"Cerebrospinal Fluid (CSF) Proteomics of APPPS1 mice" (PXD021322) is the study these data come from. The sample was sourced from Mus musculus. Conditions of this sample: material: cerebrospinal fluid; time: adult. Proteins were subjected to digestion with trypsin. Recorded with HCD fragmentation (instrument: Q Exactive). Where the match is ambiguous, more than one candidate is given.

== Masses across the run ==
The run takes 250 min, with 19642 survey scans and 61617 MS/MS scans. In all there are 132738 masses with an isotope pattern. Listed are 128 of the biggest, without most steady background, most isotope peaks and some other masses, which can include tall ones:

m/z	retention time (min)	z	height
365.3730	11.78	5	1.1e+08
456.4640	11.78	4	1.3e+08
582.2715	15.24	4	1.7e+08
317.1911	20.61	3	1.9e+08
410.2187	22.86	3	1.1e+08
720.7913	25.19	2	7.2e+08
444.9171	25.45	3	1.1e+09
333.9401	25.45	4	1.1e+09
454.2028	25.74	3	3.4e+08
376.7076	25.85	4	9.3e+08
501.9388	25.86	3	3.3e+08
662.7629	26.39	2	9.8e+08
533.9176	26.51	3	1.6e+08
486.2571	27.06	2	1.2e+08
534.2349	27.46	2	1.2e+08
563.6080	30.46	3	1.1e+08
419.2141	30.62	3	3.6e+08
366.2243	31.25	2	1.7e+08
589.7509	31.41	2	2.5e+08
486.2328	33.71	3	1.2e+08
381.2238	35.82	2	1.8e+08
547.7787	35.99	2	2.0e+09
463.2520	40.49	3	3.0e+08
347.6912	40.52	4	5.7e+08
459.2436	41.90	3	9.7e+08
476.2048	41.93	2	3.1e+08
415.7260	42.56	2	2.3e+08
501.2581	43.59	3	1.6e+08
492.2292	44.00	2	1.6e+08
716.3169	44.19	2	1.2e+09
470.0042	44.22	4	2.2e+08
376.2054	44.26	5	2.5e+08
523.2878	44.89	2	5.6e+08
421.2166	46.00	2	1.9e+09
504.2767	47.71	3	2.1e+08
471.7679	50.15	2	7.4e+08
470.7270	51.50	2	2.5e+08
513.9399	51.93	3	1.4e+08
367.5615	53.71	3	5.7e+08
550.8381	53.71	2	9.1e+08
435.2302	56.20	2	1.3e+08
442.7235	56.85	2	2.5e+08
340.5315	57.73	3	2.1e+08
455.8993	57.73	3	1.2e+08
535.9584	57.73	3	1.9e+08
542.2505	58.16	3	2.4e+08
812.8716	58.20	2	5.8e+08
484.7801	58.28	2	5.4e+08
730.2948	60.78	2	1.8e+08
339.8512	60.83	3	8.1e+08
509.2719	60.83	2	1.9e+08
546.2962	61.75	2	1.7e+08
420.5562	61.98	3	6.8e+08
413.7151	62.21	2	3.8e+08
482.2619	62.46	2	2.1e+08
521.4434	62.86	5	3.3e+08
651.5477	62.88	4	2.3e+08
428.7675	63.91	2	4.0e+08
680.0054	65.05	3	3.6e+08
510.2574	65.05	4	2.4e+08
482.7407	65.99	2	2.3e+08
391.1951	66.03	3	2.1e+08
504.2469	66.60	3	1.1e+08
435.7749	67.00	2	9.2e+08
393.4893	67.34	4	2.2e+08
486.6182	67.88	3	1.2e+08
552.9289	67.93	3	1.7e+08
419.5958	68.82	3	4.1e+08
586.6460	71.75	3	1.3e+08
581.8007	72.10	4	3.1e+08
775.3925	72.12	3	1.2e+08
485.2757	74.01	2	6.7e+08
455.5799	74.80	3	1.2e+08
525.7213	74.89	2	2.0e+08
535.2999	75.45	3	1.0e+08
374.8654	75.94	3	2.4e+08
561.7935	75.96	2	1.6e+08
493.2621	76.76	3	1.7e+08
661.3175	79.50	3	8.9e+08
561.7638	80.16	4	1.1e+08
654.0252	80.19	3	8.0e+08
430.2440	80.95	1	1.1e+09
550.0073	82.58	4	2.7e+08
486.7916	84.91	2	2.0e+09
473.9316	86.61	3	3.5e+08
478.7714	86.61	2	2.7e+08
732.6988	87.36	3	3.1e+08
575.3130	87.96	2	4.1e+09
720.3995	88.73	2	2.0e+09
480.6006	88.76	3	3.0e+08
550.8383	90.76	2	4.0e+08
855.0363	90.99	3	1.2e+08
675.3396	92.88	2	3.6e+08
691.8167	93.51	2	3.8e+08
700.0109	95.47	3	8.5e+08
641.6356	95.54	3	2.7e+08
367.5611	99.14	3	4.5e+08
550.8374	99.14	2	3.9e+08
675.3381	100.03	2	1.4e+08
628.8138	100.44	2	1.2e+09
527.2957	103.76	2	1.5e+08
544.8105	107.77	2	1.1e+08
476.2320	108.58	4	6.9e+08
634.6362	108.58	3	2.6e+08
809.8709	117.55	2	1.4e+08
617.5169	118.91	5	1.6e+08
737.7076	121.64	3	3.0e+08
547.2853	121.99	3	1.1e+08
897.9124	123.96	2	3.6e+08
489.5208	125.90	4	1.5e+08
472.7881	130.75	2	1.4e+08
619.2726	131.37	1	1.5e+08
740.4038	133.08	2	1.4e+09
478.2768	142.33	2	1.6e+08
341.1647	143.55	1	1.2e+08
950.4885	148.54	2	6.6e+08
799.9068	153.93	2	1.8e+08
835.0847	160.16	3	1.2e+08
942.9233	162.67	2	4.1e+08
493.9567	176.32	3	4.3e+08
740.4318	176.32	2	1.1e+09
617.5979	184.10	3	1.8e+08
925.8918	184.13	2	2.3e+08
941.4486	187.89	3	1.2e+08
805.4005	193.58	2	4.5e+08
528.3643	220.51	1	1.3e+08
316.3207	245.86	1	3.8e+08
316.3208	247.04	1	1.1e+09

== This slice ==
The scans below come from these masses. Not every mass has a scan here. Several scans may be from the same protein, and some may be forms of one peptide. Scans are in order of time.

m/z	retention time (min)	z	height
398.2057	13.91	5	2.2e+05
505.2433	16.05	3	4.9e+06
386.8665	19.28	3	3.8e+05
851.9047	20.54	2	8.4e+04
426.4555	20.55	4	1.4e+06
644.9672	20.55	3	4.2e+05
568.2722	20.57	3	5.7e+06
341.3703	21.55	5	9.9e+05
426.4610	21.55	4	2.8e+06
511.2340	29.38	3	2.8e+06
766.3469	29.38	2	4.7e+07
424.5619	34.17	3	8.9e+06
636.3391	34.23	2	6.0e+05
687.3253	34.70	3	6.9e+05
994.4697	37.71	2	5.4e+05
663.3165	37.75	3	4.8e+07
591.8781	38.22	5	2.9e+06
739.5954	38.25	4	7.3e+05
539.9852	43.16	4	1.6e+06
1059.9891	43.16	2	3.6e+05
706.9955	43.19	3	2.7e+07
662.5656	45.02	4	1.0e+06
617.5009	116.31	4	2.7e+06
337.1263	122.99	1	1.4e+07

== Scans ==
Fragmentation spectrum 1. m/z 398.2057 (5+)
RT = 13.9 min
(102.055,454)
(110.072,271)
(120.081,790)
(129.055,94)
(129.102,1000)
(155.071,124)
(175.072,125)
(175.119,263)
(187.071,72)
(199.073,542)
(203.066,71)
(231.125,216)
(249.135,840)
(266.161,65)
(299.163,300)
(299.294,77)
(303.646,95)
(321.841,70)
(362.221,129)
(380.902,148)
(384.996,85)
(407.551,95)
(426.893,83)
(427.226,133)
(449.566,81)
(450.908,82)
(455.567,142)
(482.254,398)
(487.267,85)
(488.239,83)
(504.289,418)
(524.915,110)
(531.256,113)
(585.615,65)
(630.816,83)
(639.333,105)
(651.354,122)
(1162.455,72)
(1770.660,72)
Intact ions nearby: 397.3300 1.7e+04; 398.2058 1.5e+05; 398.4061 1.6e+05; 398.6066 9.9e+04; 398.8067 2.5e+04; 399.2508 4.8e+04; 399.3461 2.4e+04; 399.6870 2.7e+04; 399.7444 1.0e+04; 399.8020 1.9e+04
Fragment annotation:
- y1 +R, 175.119
- y4 +SNK, 504.289
- y5 +F, 651.354
- y8(2+) +PNT, 482.254
- y8(3+), 321.841
- y10(3+) +EK, 407.551
- y11(2+) +G, 639.333
- y12(3+) +S, 455.567
- b2 +KH, 266.161
- y4-NH3, 487.267
- y11-NH3(2+), 630.816
- b2-NH3, 249.135
- b3-NH3, 362.221
- b5-NH3(2+), 303.646
- internal-DS-CO, 175.072
- internal-GE, 187.071
- internal-DS, 203.066
- imm E, 102.055
- imm H, 110.072
- imm F, 120.081
Top candidate: KHIEDSGEKPNTFSNKR, probability 99%
From: Secretogranin-1 (Chgb, P16014)

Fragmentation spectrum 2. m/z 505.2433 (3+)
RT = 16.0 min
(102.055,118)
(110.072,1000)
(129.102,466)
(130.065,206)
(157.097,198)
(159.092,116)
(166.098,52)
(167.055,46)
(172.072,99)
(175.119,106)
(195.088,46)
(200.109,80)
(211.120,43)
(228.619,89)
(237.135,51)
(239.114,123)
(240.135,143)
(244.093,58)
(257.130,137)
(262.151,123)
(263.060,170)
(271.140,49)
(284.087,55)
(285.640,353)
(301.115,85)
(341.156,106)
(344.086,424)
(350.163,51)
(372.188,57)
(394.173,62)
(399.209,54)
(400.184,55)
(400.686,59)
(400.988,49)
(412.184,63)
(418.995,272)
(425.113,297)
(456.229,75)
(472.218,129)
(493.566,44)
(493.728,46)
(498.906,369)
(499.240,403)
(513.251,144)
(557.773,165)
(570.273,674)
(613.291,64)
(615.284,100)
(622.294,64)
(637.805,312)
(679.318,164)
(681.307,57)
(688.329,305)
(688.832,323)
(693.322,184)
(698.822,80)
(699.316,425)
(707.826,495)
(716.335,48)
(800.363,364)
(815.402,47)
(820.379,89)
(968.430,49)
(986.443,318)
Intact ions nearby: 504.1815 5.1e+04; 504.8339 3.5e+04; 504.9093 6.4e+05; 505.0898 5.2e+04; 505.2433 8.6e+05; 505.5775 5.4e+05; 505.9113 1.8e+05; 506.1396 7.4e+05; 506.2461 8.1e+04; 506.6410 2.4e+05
Fragment annotation:
- y1 +R, 175.119
- y2 +S, 262.151
- y3 +H, 399.209
- y3(2+), 200.109
- y4 +G, 456.229
- y4(2+), 228.619
- y5 +G, 513.251
- y5(2+), 257.130
- y6 +G, 570.273
- y6(2+), 285.640
- y7 +E, 699.316
- y7(2+), 350.163
- y8 +T, 800.363
- y8(2+), 400.686
- y9 +W, 986.443
- y9(2+), 493.728
- y10(2+) +K, 557.773
- y11(2+) +E, 622.294
- y12(2+) +N, 679.318
- y13(2+) +G, 707.826
- y13(3+), 472.218
- b2 +VG, 157.097
- b3 +N, 271.140
- b4 +E, 400.184
- b7 +KWT, 815.402
- y7-H2O, 681.307
- y7-H2O(2+), 341.156
- y9-H2O, 968.430
- y11-H2O(2+), 613.291
- y13-H2O(2+), 698.822
- a2, 129.102
- a4, 372.188
- p-H2O(3+), 499.240
- internal-GN, 172.072
- internal-GH, 195.088
- internal-NE, 244.093
- internal-GNE, 301.115
- imm E, 102.055
- imm H, 110.072
- imm W, 159.092
Top candidate: VGNEKWTEGGGHSR, probability 99%
From: Secretogranin-1 (Chgb, P16014)

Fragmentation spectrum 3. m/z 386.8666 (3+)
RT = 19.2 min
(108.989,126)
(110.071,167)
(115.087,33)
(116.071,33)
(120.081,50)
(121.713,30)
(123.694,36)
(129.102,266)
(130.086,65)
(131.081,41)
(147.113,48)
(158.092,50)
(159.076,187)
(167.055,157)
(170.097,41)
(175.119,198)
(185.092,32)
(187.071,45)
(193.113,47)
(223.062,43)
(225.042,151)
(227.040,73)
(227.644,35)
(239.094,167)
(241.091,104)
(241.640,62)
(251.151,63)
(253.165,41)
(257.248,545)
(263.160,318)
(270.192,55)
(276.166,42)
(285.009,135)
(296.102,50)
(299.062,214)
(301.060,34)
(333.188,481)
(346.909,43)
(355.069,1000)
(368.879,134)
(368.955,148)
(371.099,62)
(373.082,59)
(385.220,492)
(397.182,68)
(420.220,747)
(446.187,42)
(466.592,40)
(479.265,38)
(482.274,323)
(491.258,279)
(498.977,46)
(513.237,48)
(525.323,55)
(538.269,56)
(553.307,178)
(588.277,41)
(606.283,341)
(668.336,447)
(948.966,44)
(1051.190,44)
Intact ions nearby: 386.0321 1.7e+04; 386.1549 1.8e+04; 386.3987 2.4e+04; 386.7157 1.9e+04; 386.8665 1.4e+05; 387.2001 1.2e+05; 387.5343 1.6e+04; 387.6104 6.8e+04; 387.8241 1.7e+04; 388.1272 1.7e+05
Fragment annotation:
- y1 +R, 175.119
- y2 +T, 276.166
- y3 +G, 333.188
- y4 +S, 420.220
- y5 +A, 491.258
- y6 +D, 606.283
- b2 +LR, 270.192
- b3 +D, 385.220
- b3(2+), 193.113
- b4 +P, 482.274
- b4(2+), 241.640
- b5 +A, 553.307
- b6 +D, 668.336
- y1-NH3, 158.092
- y6-H2O, 588.277
- b2-NH3, 253.165
- internal-AS-CO, 131.081
- internal-AS, 159.076
- internal-AD, 187.071
Top candidate: LRDPADASGTR, probability 99%
From: Secretogranin-1 (Chgb, P16014)

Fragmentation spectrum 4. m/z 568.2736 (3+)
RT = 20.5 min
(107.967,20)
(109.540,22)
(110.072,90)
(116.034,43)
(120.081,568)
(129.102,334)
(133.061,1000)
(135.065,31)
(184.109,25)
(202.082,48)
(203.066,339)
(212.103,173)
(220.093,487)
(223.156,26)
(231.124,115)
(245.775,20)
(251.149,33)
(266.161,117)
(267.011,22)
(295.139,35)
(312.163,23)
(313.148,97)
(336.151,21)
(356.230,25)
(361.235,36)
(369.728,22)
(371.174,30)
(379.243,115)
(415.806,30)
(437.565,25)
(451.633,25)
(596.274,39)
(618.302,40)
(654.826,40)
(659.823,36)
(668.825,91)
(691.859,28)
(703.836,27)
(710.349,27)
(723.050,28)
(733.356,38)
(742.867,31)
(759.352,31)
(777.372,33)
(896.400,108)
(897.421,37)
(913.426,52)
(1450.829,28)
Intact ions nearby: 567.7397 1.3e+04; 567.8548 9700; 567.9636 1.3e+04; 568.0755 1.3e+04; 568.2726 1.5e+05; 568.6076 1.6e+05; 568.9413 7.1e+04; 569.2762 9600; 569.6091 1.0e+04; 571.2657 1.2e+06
Fragment annotation:
- y1 +N, 133.061
- y2 +S, 220.093
- b2 +KH, 266.161
- b3 +I, 379.243
- b5(2+) +ED, 312.163
- b6 +S, 710.349
- b8 +GE, 896.400
- b11(2+) +KPN, 618.302
- b12(2+) +T, 668.825
- y1-NH3, 116.034
- y2-H2O, 202.082
- y2-NH3, 203.066
- b3-H2O, 361.235
- b12-H2O(2+), 659.823
- b13-H2O(2+), 733.356
- b14-NH3(2+), 777.372
- internal-PN-CO, 184.109
- internal-PN, 212.103
- internal-HI-CO, 223.156
- internal-HI, 251.149
- internal-PNT-H2O, 295.139
- internal-PNT, 313.148
- imm H, 110.072
- imm F, 120.081
Top candidate: KHIEDSGEKPNTFSN, probability 99%
From: Secretogranin-1 (Chgb, P16014)

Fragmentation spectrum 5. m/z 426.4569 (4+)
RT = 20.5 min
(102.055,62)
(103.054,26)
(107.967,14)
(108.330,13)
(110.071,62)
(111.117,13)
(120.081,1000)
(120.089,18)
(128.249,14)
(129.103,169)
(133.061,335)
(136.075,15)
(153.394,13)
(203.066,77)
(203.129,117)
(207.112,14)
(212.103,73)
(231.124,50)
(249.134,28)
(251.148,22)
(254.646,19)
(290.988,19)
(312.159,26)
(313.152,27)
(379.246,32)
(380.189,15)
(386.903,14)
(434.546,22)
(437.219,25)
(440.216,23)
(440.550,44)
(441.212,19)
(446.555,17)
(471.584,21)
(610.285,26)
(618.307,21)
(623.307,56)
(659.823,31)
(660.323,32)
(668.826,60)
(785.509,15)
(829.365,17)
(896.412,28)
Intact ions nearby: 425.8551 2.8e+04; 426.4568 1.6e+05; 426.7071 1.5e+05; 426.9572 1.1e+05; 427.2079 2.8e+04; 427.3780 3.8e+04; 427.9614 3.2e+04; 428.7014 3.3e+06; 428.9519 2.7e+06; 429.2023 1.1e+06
The same neutral mass as scan 4, at another charge and at about the same time. Shared peaks include that scan's b3, b5(2+), b8, b11(2+), b12(2+) and y1.
Fragment annotation:
- y1 +N, 133.061
- b3 +KHI, 379.246
- b4(2+) +E, 254.646
- b5 +D, 623.307
- b5(2+), 312.159
- b8 +SGE, 896.412
- b11(2+) +KPN, 618.307
- b12(2+) +T, 668.826
- y2-NH3, 203.066
- b2-NH3, 249.134
- b12-H2O(2+), 659.823
- b12-NH3(2+), 660.323
- internal-PN, 212.103
- internal-HI, 251.148
- internal-PNT, 313.152
- internal-HIE, 380.189
- imm E, 102.055
- imm H, 110.071
- imm F, 120.081
Top candidate: KHIEDSGEKPNTFSN, probability 99%
From: Secretogranin-1 (Chgb, P16014)

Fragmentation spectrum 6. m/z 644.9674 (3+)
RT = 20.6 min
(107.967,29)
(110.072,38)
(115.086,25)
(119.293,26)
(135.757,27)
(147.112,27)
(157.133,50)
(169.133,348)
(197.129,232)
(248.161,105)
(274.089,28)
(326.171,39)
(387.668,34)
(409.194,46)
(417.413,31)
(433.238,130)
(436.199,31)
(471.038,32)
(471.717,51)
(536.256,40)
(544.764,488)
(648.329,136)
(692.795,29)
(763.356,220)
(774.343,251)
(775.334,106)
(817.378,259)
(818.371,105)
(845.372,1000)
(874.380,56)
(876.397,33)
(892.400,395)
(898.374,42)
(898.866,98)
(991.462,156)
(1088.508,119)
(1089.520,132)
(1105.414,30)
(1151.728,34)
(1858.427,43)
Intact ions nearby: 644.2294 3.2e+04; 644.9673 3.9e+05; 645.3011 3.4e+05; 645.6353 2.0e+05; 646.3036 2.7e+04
Fragment annotation:
- y1 +K, 147.112
- y2 +T, 248.161
- y4 +GQ, 433.238
- y6 +SQ, 648.329
- y7 +D, 763.356
- y8 +E, 892.400
- y9 +V, 991.462
- y10 +P, 1088.508
- y10(2+), 544.764
- b8, 774.343
- b8(2+), 387.668
- b9 +A, 845.372
- b10(2+) +P, 471.717
- y8-H2O, 874.380
- y10-NH3(2+), 536.256
- a9, 817.378
- internal-PV-CO, 169.133
- internal-PV, 197.129
- internal-PVE, 326.171
- y10+i, 1089.520
Top candidate: ASSREDAGAPVEDSQGQTK, probability 99%
From: Secretogranin-1 (Chgb, P16014)

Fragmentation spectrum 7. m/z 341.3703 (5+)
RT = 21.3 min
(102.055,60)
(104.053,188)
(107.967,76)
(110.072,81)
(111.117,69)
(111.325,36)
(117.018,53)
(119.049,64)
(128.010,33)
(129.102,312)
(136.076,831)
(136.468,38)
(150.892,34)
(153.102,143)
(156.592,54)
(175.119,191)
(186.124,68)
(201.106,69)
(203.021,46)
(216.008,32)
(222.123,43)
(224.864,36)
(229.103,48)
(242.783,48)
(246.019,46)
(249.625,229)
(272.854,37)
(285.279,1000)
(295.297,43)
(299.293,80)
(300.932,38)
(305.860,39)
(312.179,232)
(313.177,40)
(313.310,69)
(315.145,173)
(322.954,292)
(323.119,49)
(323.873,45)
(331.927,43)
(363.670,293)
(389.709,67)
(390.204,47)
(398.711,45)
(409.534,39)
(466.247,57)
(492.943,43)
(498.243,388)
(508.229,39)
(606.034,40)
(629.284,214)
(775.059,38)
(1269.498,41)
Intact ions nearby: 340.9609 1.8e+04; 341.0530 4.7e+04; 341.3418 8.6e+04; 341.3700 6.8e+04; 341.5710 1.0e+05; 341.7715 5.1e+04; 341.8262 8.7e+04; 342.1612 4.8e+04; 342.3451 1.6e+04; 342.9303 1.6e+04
Fragment annotation:
- y1 +R, 175.119
- y2 +H, 312.179
- y2(2+), 156.592
- y4 +GE, 498.243
- y4(2+), 249.625
- y5 +M, 629.284
- y5(2+), 315.145
- y6(2+) +P, 363.670
- y6(3+), 242.783
- b7-H2O(2+), 398.711
- a1, 102.055
- internal-GK, 186.124
- internal-PM-CO, 201.106
- internal-PM, 229.103
- imm M, 104.053
- imm H, 110.072
- imm Y, 136.076
Top candidate: EKEEGKIYPMGEHR, probability 90%
From: Secretogranin-1 (Chgb, P16014)

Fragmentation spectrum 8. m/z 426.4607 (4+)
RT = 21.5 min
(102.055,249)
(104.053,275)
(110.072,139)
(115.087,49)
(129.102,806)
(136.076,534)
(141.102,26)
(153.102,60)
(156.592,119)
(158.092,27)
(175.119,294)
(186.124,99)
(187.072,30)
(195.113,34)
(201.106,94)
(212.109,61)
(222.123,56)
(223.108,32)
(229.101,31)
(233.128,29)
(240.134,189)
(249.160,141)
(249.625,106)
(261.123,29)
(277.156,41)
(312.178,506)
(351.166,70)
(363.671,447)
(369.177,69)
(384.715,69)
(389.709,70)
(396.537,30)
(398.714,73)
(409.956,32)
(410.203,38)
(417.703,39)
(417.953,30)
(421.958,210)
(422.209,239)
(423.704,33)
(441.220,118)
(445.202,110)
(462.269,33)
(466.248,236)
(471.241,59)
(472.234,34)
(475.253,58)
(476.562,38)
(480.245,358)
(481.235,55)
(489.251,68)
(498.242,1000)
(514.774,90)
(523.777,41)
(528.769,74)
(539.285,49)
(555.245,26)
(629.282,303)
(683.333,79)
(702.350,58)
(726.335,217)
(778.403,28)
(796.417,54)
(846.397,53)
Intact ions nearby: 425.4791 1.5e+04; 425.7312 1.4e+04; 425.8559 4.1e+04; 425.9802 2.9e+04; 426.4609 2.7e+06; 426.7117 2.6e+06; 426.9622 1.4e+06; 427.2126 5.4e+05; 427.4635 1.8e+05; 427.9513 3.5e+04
Same neutral mass as scan 7, at another charge and at about the same time. Shared peaks include that scan's y1, y2, y2(2+), y4, y4(2+), y5 and y6(2+).
Fragment annotation:
- y1 +R, 175.119
- y2 +H, 312.178
- y2(2+), 156.592
- y3 +E, 441.220
- y4 +G, 498.242
- y4(2+), 249.625
- y5 +M, 629.282
- y6 +P, 726.335
- y6(2+), 363.671
- y7(2+) +Y, 445.202
- y10(3+) +GKI, 396.537
- b8(2+), 489.251
- y1-NH3, 158.092
- y3-H2O(2+), 212.109
- b2-H2O, 240.134
- b3-H2O, 369.177
- b5-H2O, 555.245
- b6-H2O, 683.333
- b7-H2O, 796.417
- b7-H2O(2+), 398.714
- b8-H2O(2+), 480.245
- b9-H2O(2+), 528.769
- a1, 102.055
- p-H2O(4+), 421.958
- p-NH3(4+), 422.209
- internal-GK, 186.124
- internal-EG, 187.072
- internal-PM-CO, 201.106
- internal-PM, 229.101
- internal-YP-CO, 233.128
- internal-IY-CO, 249.160
- internal-YP, 261.123
- internal-IY, 277.156
- internal-GKIY, 462.269
- imm M, 104.053
- imm H, 110.072
- imm Y, 136.076
Top candidate: EKEEGKIYPMGEHR, probability 99%
From: Secretogranin-1 (Chgb, P16014)

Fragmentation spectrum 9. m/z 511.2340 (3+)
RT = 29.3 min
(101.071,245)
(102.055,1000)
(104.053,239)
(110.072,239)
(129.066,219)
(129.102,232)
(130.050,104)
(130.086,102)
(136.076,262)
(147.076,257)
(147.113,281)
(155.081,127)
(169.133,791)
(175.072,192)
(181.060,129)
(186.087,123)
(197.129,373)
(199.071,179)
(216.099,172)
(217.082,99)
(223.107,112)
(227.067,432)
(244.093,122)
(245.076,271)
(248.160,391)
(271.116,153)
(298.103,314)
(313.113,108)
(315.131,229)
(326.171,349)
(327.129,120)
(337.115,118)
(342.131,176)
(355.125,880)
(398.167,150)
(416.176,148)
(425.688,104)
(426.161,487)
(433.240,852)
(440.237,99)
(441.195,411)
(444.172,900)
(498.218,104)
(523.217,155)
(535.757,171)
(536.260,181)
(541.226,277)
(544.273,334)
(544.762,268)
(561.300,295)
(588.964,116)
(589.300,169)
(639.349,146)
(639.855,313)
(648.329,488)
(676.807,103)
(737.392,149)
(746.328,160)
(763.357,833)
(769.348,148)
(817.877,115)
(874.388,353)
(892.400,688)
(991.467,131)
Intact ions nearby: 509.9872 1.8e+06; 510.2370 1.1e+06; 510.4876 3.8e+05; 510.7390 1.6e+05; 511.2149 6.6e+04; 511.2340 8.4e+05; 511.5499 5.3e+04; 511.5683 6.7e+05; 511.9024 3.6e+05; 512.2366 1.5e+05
Against scan 6, this peptide measures about 401.20 Da lighter. Recurring here: that scan's y1, y2, y4, y6, y7, y8, y9 and y10(2+). Moved by the same mass: that scan's b9 to 444.172 (b5 here).
Fragment annotation:
- y1 +K, 147.113
- y2 +T, 248.160
- y4 +GQ, 433.240
- y5 +Q, 561.300
- y6 +S, 648.329
- y7 +D, 763.357
- y8 +E, 892.400
- y9 +V, 991.467
- y10(2+) +P, 544.762
- b2 +ED, 245.076
- b5 +AGA, 444.172
- b6 +P, 541.226
- y1-H2O, 129.102
- y1-NH3, 130.086
- y5-NH3, 544.273
- y7-NH3, 746.328
- y8-H2O, 874.388
- y10-H2O(2+), 535.757
- b2-H2O, 227.067
- b3-H2O, 298.103
- b4-H2O, 355.125
- b5-H2O, 426.161
- b6-H2O, 523.217
- a1, 102.055
- a2, 217.082
- a5, 416.176
- internal-AG, 129.066
- internal-PV-CO, 169.133
- internal-QG, 186.087
- internal-PV, 197.129
- internal-SQ, 216.099
- internal-DAG, 244.093
- internal-DAGA, 315.131
- internal-PVE, 326.171
- internal-PVED, 441.195
- imm Q, 101.071
- y10-H2O(2+)+i, 536.260
Top candidate: EDAGAPVEDSQGQTK, probability 99%
From: Secretogranin-1 (Chgb, P16014)

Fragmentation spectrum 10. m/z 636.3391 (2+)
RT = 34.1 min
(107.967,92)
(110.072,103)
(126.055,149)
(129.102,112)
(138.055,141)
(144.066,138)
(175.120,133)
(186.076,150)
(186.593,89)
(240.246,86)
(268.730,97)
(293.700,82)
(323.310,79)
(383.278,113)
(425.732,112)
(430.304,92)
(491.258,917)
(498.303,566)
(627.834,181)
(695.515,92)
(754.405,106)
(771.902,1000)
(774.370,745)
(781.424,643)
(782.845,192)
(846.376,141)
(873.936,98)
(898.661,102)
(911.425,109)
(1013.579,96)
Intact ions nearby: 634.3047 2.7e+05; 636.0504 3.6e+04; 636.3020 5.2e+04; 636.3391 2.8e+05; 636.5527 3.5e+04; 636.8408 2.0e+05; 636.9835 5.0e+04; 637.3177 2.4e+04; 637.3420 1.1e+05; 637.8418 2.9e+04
Relative to scan 3, this peptide measures about 113.09 Da heavier. Recurring here: scan 3's y1 and y5. Moved by the same mass: scan 3's b2 to 383.278 (b3 here), b3 to 498.303 (b4 here), b6 to 781.424 (b7 here).
Fragment annotation:
- y1 +R, 175.120
- y5, 491.258
- y8 +PAD, 774.370
- b3 +LLR, 383.278
- b4 +D, 498.303
- b7 +PAD, 781.424
- p-NH3(2+), 627.834
Top candidate: LLRDPADASGTR, probability 90%
From: Secretogranin-1 (Chgb, P16014)

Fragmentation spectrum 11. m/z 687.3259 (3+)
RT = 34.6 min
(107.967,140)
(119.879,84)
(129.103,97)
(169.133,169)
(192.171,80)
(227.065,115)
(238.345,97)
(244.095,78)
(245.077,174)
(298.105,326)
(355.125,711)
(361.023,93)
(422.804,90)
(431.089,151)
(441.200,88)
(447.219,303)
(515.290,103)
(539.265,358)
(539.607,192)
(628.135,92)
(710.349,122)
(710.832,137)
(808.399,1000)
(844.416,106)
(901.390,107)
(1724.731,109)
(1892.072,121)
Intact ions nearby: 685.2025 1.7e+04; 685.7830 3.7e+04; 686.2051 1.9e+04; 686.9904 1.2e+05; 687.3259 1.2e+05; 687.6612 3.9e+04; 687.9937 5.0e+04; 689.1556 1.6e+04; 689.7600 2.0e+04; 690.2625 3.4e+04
Fragment annotation:
- y4, 447.219
- y13(2+), 710.349
- y15(2+) +PV, 808.399
- b2 +ED, 245.077
- y1-H2O, 129.103
- b2-H2O, 227.065
- b3-H2O, 298.105
- b4-H2O, 355.125
- internal-NE, 244.095
- internal-PVED, 441.200
Top candidate: EDAGAPVEDSQGQTKVGNEK at M+1, probability 60%
From: Secretogranin-1 (Chgb, P16014), if the peptide is right

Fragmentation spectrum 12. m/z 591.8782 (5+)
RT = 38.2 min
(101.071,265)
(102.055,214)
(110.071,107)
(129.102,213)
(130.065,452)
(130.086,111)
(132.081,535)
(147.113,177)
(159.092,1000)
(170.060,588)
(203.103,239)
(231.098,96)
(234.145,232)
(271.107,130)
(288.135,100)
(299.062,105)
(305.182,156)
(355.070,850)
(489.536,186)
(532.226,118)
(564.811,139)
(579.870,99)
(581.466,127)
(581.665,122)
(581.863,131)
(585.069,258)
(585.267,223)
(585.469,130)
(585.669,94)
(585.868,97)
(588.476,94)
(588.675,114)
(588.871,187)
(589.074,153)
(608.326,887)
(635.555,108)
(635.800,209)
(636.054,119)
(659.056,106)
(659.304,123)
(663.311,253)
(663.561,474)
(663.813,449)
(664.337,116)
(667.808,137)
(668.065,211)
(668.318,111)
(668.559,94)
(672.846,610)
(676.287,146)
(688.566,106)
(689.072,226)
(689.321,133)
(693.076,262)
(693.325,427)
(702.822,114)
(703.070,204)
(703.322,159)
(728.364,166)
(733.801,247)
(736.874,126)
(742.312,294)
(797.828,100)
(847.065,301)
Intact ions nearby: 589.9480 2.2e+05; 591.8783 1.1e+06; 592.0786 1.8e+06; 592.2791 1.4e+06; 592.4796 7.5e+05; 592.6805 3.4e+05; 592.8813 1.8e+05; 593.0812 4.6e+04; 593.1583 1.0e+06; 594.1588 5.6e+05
Fragment annotation:
- y1 +K, 147.113
- y2 +S, 234.145
- y3 +A, 305.182
- y10(2+), 564.811
- y11(2+) +S, 608.326
- y12(2+) +E, 672.846
- y13(2+) +Q, 736.874
- y18(3+), 663.311
- y24(3+), 847.065
- b2 +WT, 288.135
- b14(2+), 742.312
- y1-H2O, 129.102
- y1-NH3, 130.086
- y12-NH3(2+), 664.337
- y13-NH3(2+), 728.364
- b13-NH3(2+), 676.287
- b14-NH3(2+), 733.801
- b15-NH3(2+), 797.828
- p-NH3(5+), 588.476
- imm Q, 101.071
- imm E, 102.055
- imm H, 110.071
- imm W, 159.092
- p-NH3(5+)+i, 588.675
- p-NH3(5+)+2i, 588.871
- p-NH3(5+)+3i, 589.074
Top candidate: WTEGGGHSREGVDDQESLRPSNQQASK, probability 90%
From: Secretogranin-1 (Chgb, P16014)

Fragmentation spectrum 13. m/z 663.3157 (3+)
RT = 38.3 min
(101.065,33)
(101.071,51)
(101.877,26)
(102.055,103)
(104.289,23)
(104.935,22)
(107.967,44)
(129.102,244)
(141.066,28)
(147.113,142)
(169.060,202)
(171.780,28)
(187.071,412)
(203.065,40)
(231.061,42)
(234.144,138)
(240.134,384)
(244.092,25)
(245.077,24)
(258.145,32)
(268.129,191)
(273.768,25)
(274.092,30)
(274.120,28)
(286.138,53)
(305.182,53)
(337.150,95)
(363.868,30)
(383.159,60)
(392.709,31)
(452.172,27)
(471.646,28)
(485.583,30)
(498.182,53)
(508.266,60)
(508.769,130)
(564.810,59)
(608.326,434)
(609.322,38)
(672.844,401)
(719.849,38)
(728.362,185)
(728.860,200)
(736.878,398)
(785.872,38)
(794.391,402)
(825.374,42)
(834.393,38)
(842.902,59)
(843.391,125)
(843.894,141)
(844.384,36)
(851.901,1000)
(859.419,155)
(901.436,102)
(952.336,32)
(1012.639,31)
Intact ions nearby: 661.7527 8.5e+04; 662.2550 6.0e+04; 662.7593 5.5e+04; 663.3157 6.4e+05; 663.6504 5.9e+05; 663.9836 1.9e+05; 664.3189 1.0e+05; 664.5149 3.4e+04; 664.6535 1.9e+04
Relative to scan 12, the neutral mass is about 967.43 Da lighter. Recurring here: scan 12's y1, y2, y3, y10(2+), y11(2+), y12(2+) and y13(2+).
Fragment annotation:
- y1 +K, 147.113
- y2 +S, 234.144
- y3 +A, 305.182
- y8, 859.419
- y9(2+) +R, 508.266
- y10(2+) +L, 564.810
- y11(2+) +S, 608.326
- y12(2+) +E, 672.844
- y13(2+) +Q, 736.878
- y14(2+) +D, 794.391
- y15(2+) +D, 851.901
- y16(2+) +V, 901.436
- b2 +EG, 187.071
- b3 +V, 286.138
- y1-H2O, 129.102
- y13-NH3(2+), 728.362
- y14-NH3(2+), 785.872
- y15-H2O(2+), 842.902
- y15-NH3(2+), 843.391
- b2-H2O, 169.060
- b3-H2O, 268.129
- b4-H2O, 383.159
- b5-H2O, 498.182
- a1, 102.055
- a3, 258.145
- internal-DD-CO, 203.065
- internal-DD, 231.061
- internal-DQ, 244.092
- imm Q, 101.071
- y13-NH3(2+)+i, 728.860
- y15-NH3(2+)+i, 843.894
Top candidate: EGVDDQESLRPSNQQASK, probability 99%
From: Secretogranin-1 (Chgb, P16014)

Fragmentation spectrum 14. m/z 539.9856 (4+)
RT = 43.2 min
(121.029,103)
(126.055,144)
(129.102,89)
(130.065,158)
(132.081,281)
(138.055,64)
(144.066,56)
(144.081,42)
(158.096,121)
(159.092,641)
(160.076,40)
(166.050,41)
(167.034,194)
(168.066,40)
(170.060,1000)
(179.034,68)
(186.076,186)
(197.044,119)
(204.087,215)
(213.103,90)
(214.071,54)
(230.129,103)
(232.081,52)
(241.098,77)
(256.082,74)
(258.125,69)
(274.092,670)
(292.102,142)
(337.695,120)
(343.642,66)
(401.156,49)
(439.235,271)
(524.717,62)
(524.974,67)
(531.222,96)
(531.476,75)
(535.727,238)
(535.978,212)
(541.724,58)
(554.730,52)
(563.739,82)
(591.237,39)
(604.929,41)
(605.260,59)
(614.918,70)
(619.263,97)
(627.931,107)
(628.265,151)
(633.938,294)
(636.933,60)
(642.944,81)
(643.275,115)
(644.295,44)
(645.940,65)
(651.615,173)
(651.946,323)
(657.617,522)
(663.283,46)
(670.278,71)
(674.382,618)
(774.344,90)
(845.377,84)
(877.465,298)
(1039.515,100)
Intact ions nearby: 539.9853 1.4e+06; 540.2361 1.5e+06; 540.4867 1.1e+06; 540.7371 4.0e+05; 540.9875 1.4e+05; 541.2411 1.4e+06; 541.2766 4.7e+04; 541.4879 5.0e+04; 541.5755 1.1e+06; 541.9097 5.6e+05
Fragment annotation:
- y7(2+), 401.156
- y10(2+) +PVE, 563.739
- y13(2+) +AGA, 663.283
- y17(3+), 604.929
- y18(3+) +S, 633.938
- y19(3+) +A, 657.617
- b2 +WA, 258.125
- y1-H2O, 129.102
- y10-H2O(2+), 554.730
- a2, 230.129
- p-NH3(4+), 535.727
- imm W, 159.092
- p-NH3(4+)+i, 535.978
- y17(3+)+i, 605.260
Top candidate: WASSREDAGAPVEDSQGQTK plus a calcium ion in place of two protons (+37.947 Da), site not determined, probability 35%
From: Secretogranin-1 (Chgb, P16014), if the peptide is right

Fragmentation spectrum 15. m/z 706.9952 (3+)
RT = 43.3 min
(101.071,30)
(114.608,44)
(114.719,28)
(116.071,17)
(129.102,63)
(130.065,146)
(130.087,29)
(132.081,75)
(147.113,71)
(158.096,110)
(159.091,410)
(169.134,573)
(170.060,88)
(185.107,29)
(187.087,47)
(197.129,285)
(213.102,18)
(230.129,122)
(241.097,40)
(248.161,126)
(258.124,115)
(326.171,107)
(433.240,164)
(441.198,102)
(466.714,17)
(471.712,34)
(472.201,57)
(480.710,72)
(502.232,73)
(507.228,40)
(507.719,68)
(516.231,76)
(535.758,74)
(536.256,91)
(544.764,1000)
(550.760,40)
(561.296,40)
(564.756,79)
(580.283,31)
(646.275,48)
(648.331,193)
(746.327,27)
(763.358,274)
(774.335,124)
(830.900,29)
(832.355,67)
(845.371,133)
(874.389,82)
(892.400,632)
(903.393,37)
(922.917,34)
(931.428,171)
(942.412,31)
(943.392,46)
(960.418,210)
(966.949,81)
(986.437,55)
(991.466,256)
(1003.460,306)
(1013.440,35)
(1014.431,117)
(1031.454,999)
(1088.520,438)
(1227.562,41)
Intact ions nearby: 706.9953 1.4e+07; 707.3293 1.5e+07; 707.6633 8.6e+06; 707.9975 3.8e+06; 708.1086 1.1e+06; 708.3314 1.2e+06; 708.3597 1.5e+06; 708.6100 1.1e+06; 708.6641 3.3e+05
Compared with scan 6, the neutral mass is about 186.08 Da heavier. The peaks in common include scan 6's y2, y4, y6, y7, y8, y9, y10 and y10(2+). Moved by the same mass, divided by the ion's charge: that scan's b8 to 960.418 (b9 here), b8(2+) to 480.710 (b9(2+) here), b9 to 1031.454 (b10 here), b10(2+) to 564.756 (b11(2+) here).
Fragment annotation:
- y1 +K, 147.113
- y2 +T, 248.161
- y4 +GQ, 433.240
- y5 +Q, 561.296
- y6 +S, 648.331
- y7 +D, 763.358
- y8 +E, 892.400
- y9 +V, 991.466
- y10 +P, 1088.520
- y10(2+), 544.764
- y11(2+) +A, 580.283
- y18(2+), 931.428
- y19(2+) +A, 966.949
- b2 +WA, 258.124
- b7, 832.355
- b8 +A, 903.393
- b9 +G, 960.418
- b9(2+), 480.710
- b10 +A, 1031.454
- b10(2+), 516.231
- b11(2+) +P, 564.756
- y1-H2O, 129.102
- y1-NH3, 130.087
- y2-NH3(2+), 116.071
- y7-NH3, 746.327
- y8-H2O, 874.389
- y10-H2O(2+), 535.758
- y10-NH3(2+), 536.256
- y18-NH3(2+), 922.917
- b9-H2O, 942.412
- b9-NH3, 943.392
- b9-H2O(2+), 471.712
- b9-NH3(2+), 472.201
- b10-H2O, 1013.440
- b10-NH3, 1014.431
- b10-H2O(2+), 507.228
- b10-NH3(2+), 507.719
- a2, 230.129
- a10, 1003.460
- internal-PV-CO, 169.134
- internal-PV, 197.129
- internal-PVE, 326.171
- internal-PVED, 441.198
- imm Q, 101.071
- imm W, 159.091
Top candidate: WASSREDAGAPVEDSQGQTK, probability 99%
From: Secretogranin-1 (Chgb, P16014)

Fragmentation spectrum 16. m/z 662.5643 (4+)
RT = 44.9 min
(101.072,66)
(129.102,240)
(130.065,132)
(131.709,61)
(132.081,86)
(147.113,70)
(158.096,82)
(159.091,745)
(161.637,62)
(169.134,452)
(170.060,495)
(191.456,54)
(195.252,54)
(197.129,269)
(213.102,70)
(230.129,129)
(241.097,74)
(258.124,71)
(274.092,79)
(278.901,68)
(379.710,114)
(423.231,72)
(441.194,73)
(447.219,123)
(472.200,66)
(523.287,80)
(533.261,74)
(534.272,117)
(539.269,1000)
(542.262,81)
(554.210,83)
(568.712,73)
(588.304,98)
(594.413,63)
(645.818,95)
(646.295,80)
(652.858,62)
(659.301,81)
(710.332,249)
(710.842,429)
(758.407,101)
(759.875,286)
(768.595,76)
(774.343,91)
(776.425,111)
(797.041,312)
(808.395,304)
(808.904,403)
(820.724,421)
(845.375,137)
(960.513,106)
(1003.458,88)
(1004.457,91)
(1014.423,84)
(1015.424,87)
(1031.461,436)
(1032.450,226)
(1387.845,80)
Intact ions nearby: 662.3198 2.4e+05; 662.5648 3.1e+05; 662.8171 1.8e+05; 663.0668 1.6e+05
Fragment annotation:
- y1 +K, 147.113
- y4 +GNE, 447.219
- y9, 960.513
- y11(2+) +SQ, 588.304
- y12(2+) +D, 645.818
- y13(2+) +E, 710.332
- y14(2+) +V, 759.875
- y15(2+) +P, 808.395
- y15(3+), 539.269
- y23(3+), 797.041
- y24(3+) +A, 820.724
- b2 +WA, 258.124
- b10, 1031.461
- y1-H2O, 129.102
- y7-NH3, 758.407
- y7-NH3(2+), 379.710
- b9-NH3(2+), 472.200
- b10-NH3, 1014.423
- a2, 230.129
- a10, 1003.458
- internal-PV-CO, 169.134
- internal-PV, 197.129
- imm Q, 101.072
- imm W, 159.091
- y15(2+)+i, 808.904
- a10+i, 1004.457
- b10-NH3+i, 1015.424
Top candidate: WASSREDAGAPVEDSQGQTKVGNEK at M+1, probability 90%
From: Secretogranin-1 (Chgb, P16014)

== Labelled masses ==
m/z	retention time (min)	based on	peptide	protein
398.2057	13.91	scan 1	KHIEDSGEKPNTFSNKR	Chgb
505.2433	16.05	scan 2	VGNEKWTEGGGHSR	Chgb
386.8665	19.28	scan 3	LRDPADASGTR	Chgb
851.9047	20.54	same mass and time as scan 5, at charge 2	KHIEDSGEKPNTFSN	Chgb
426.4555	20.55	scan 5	KHIEDSGEKPNTFSN	Chgb
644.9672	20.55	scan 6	ASSREDAGAPVEDSQGQTK	Chgb
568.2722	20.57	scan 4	KHIEDSGEKPNTFSN	Chgb
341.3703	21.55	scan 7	EKEEGKIYPMGEHR	Chgb
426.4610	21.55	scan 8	EKEEGKIYPMGEHR	Chgb
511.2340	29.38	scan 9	EDAGAPVEDSQGQTK	Chgb
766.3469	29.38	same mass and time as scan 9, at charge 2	EDAGAPVEDSQGQTK	Chgb
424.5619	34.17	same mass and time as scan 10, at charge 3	LLRDPADASGTR	Chgb
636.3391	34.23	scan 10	LLRDPADASGTR	Chgb
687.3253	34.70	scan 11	EDAGAPVEDSQGQTKVGNEK at M+1 (uncertain)	Chgb, if the peptide is right
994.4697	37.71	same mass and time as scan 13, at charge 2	EGVDDQESLRPSNQQASK	Chgb
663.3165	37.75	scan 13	EGVDDQESLRPSNQQASK	Chgb
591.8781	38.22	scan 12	WTEGGGHSREGVDDQESLRPSNQQASK	Chgb
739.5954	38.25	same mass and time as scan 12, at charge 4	WTEGGGHSREGVDDQESLRPSNQQASK	Chgb
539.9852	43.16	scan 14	WASSREDAGAPVEDSQGQTK + a calcium ion in place of two protons (+37.947 Da) (site open) (only a guess)	Chgb, if the peptide is right
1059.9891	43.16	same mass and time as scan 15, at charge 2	WASSREDAGAPVEDSQGQTK	Chgb
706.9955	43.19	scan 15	WASSREDAGAPVEDSQGQTK	Chgb
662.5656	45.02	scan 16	WASSREDAGAPVEDSQGQTKVGNEK at M+1	Chgb
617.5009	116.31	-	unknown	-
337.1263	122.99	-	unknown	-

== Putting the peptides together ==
- Scans 1, 2, 3, 4, 5, 6, 7, 8, 9, 10, 12, 13, 15 and 16: 12 peptides of Secretogranin-1 (Chgb, P16014). These scans cover residues 85-148, 164-177 and 185-201 of its 677 residues. Scans 11 and 14 may belong here too.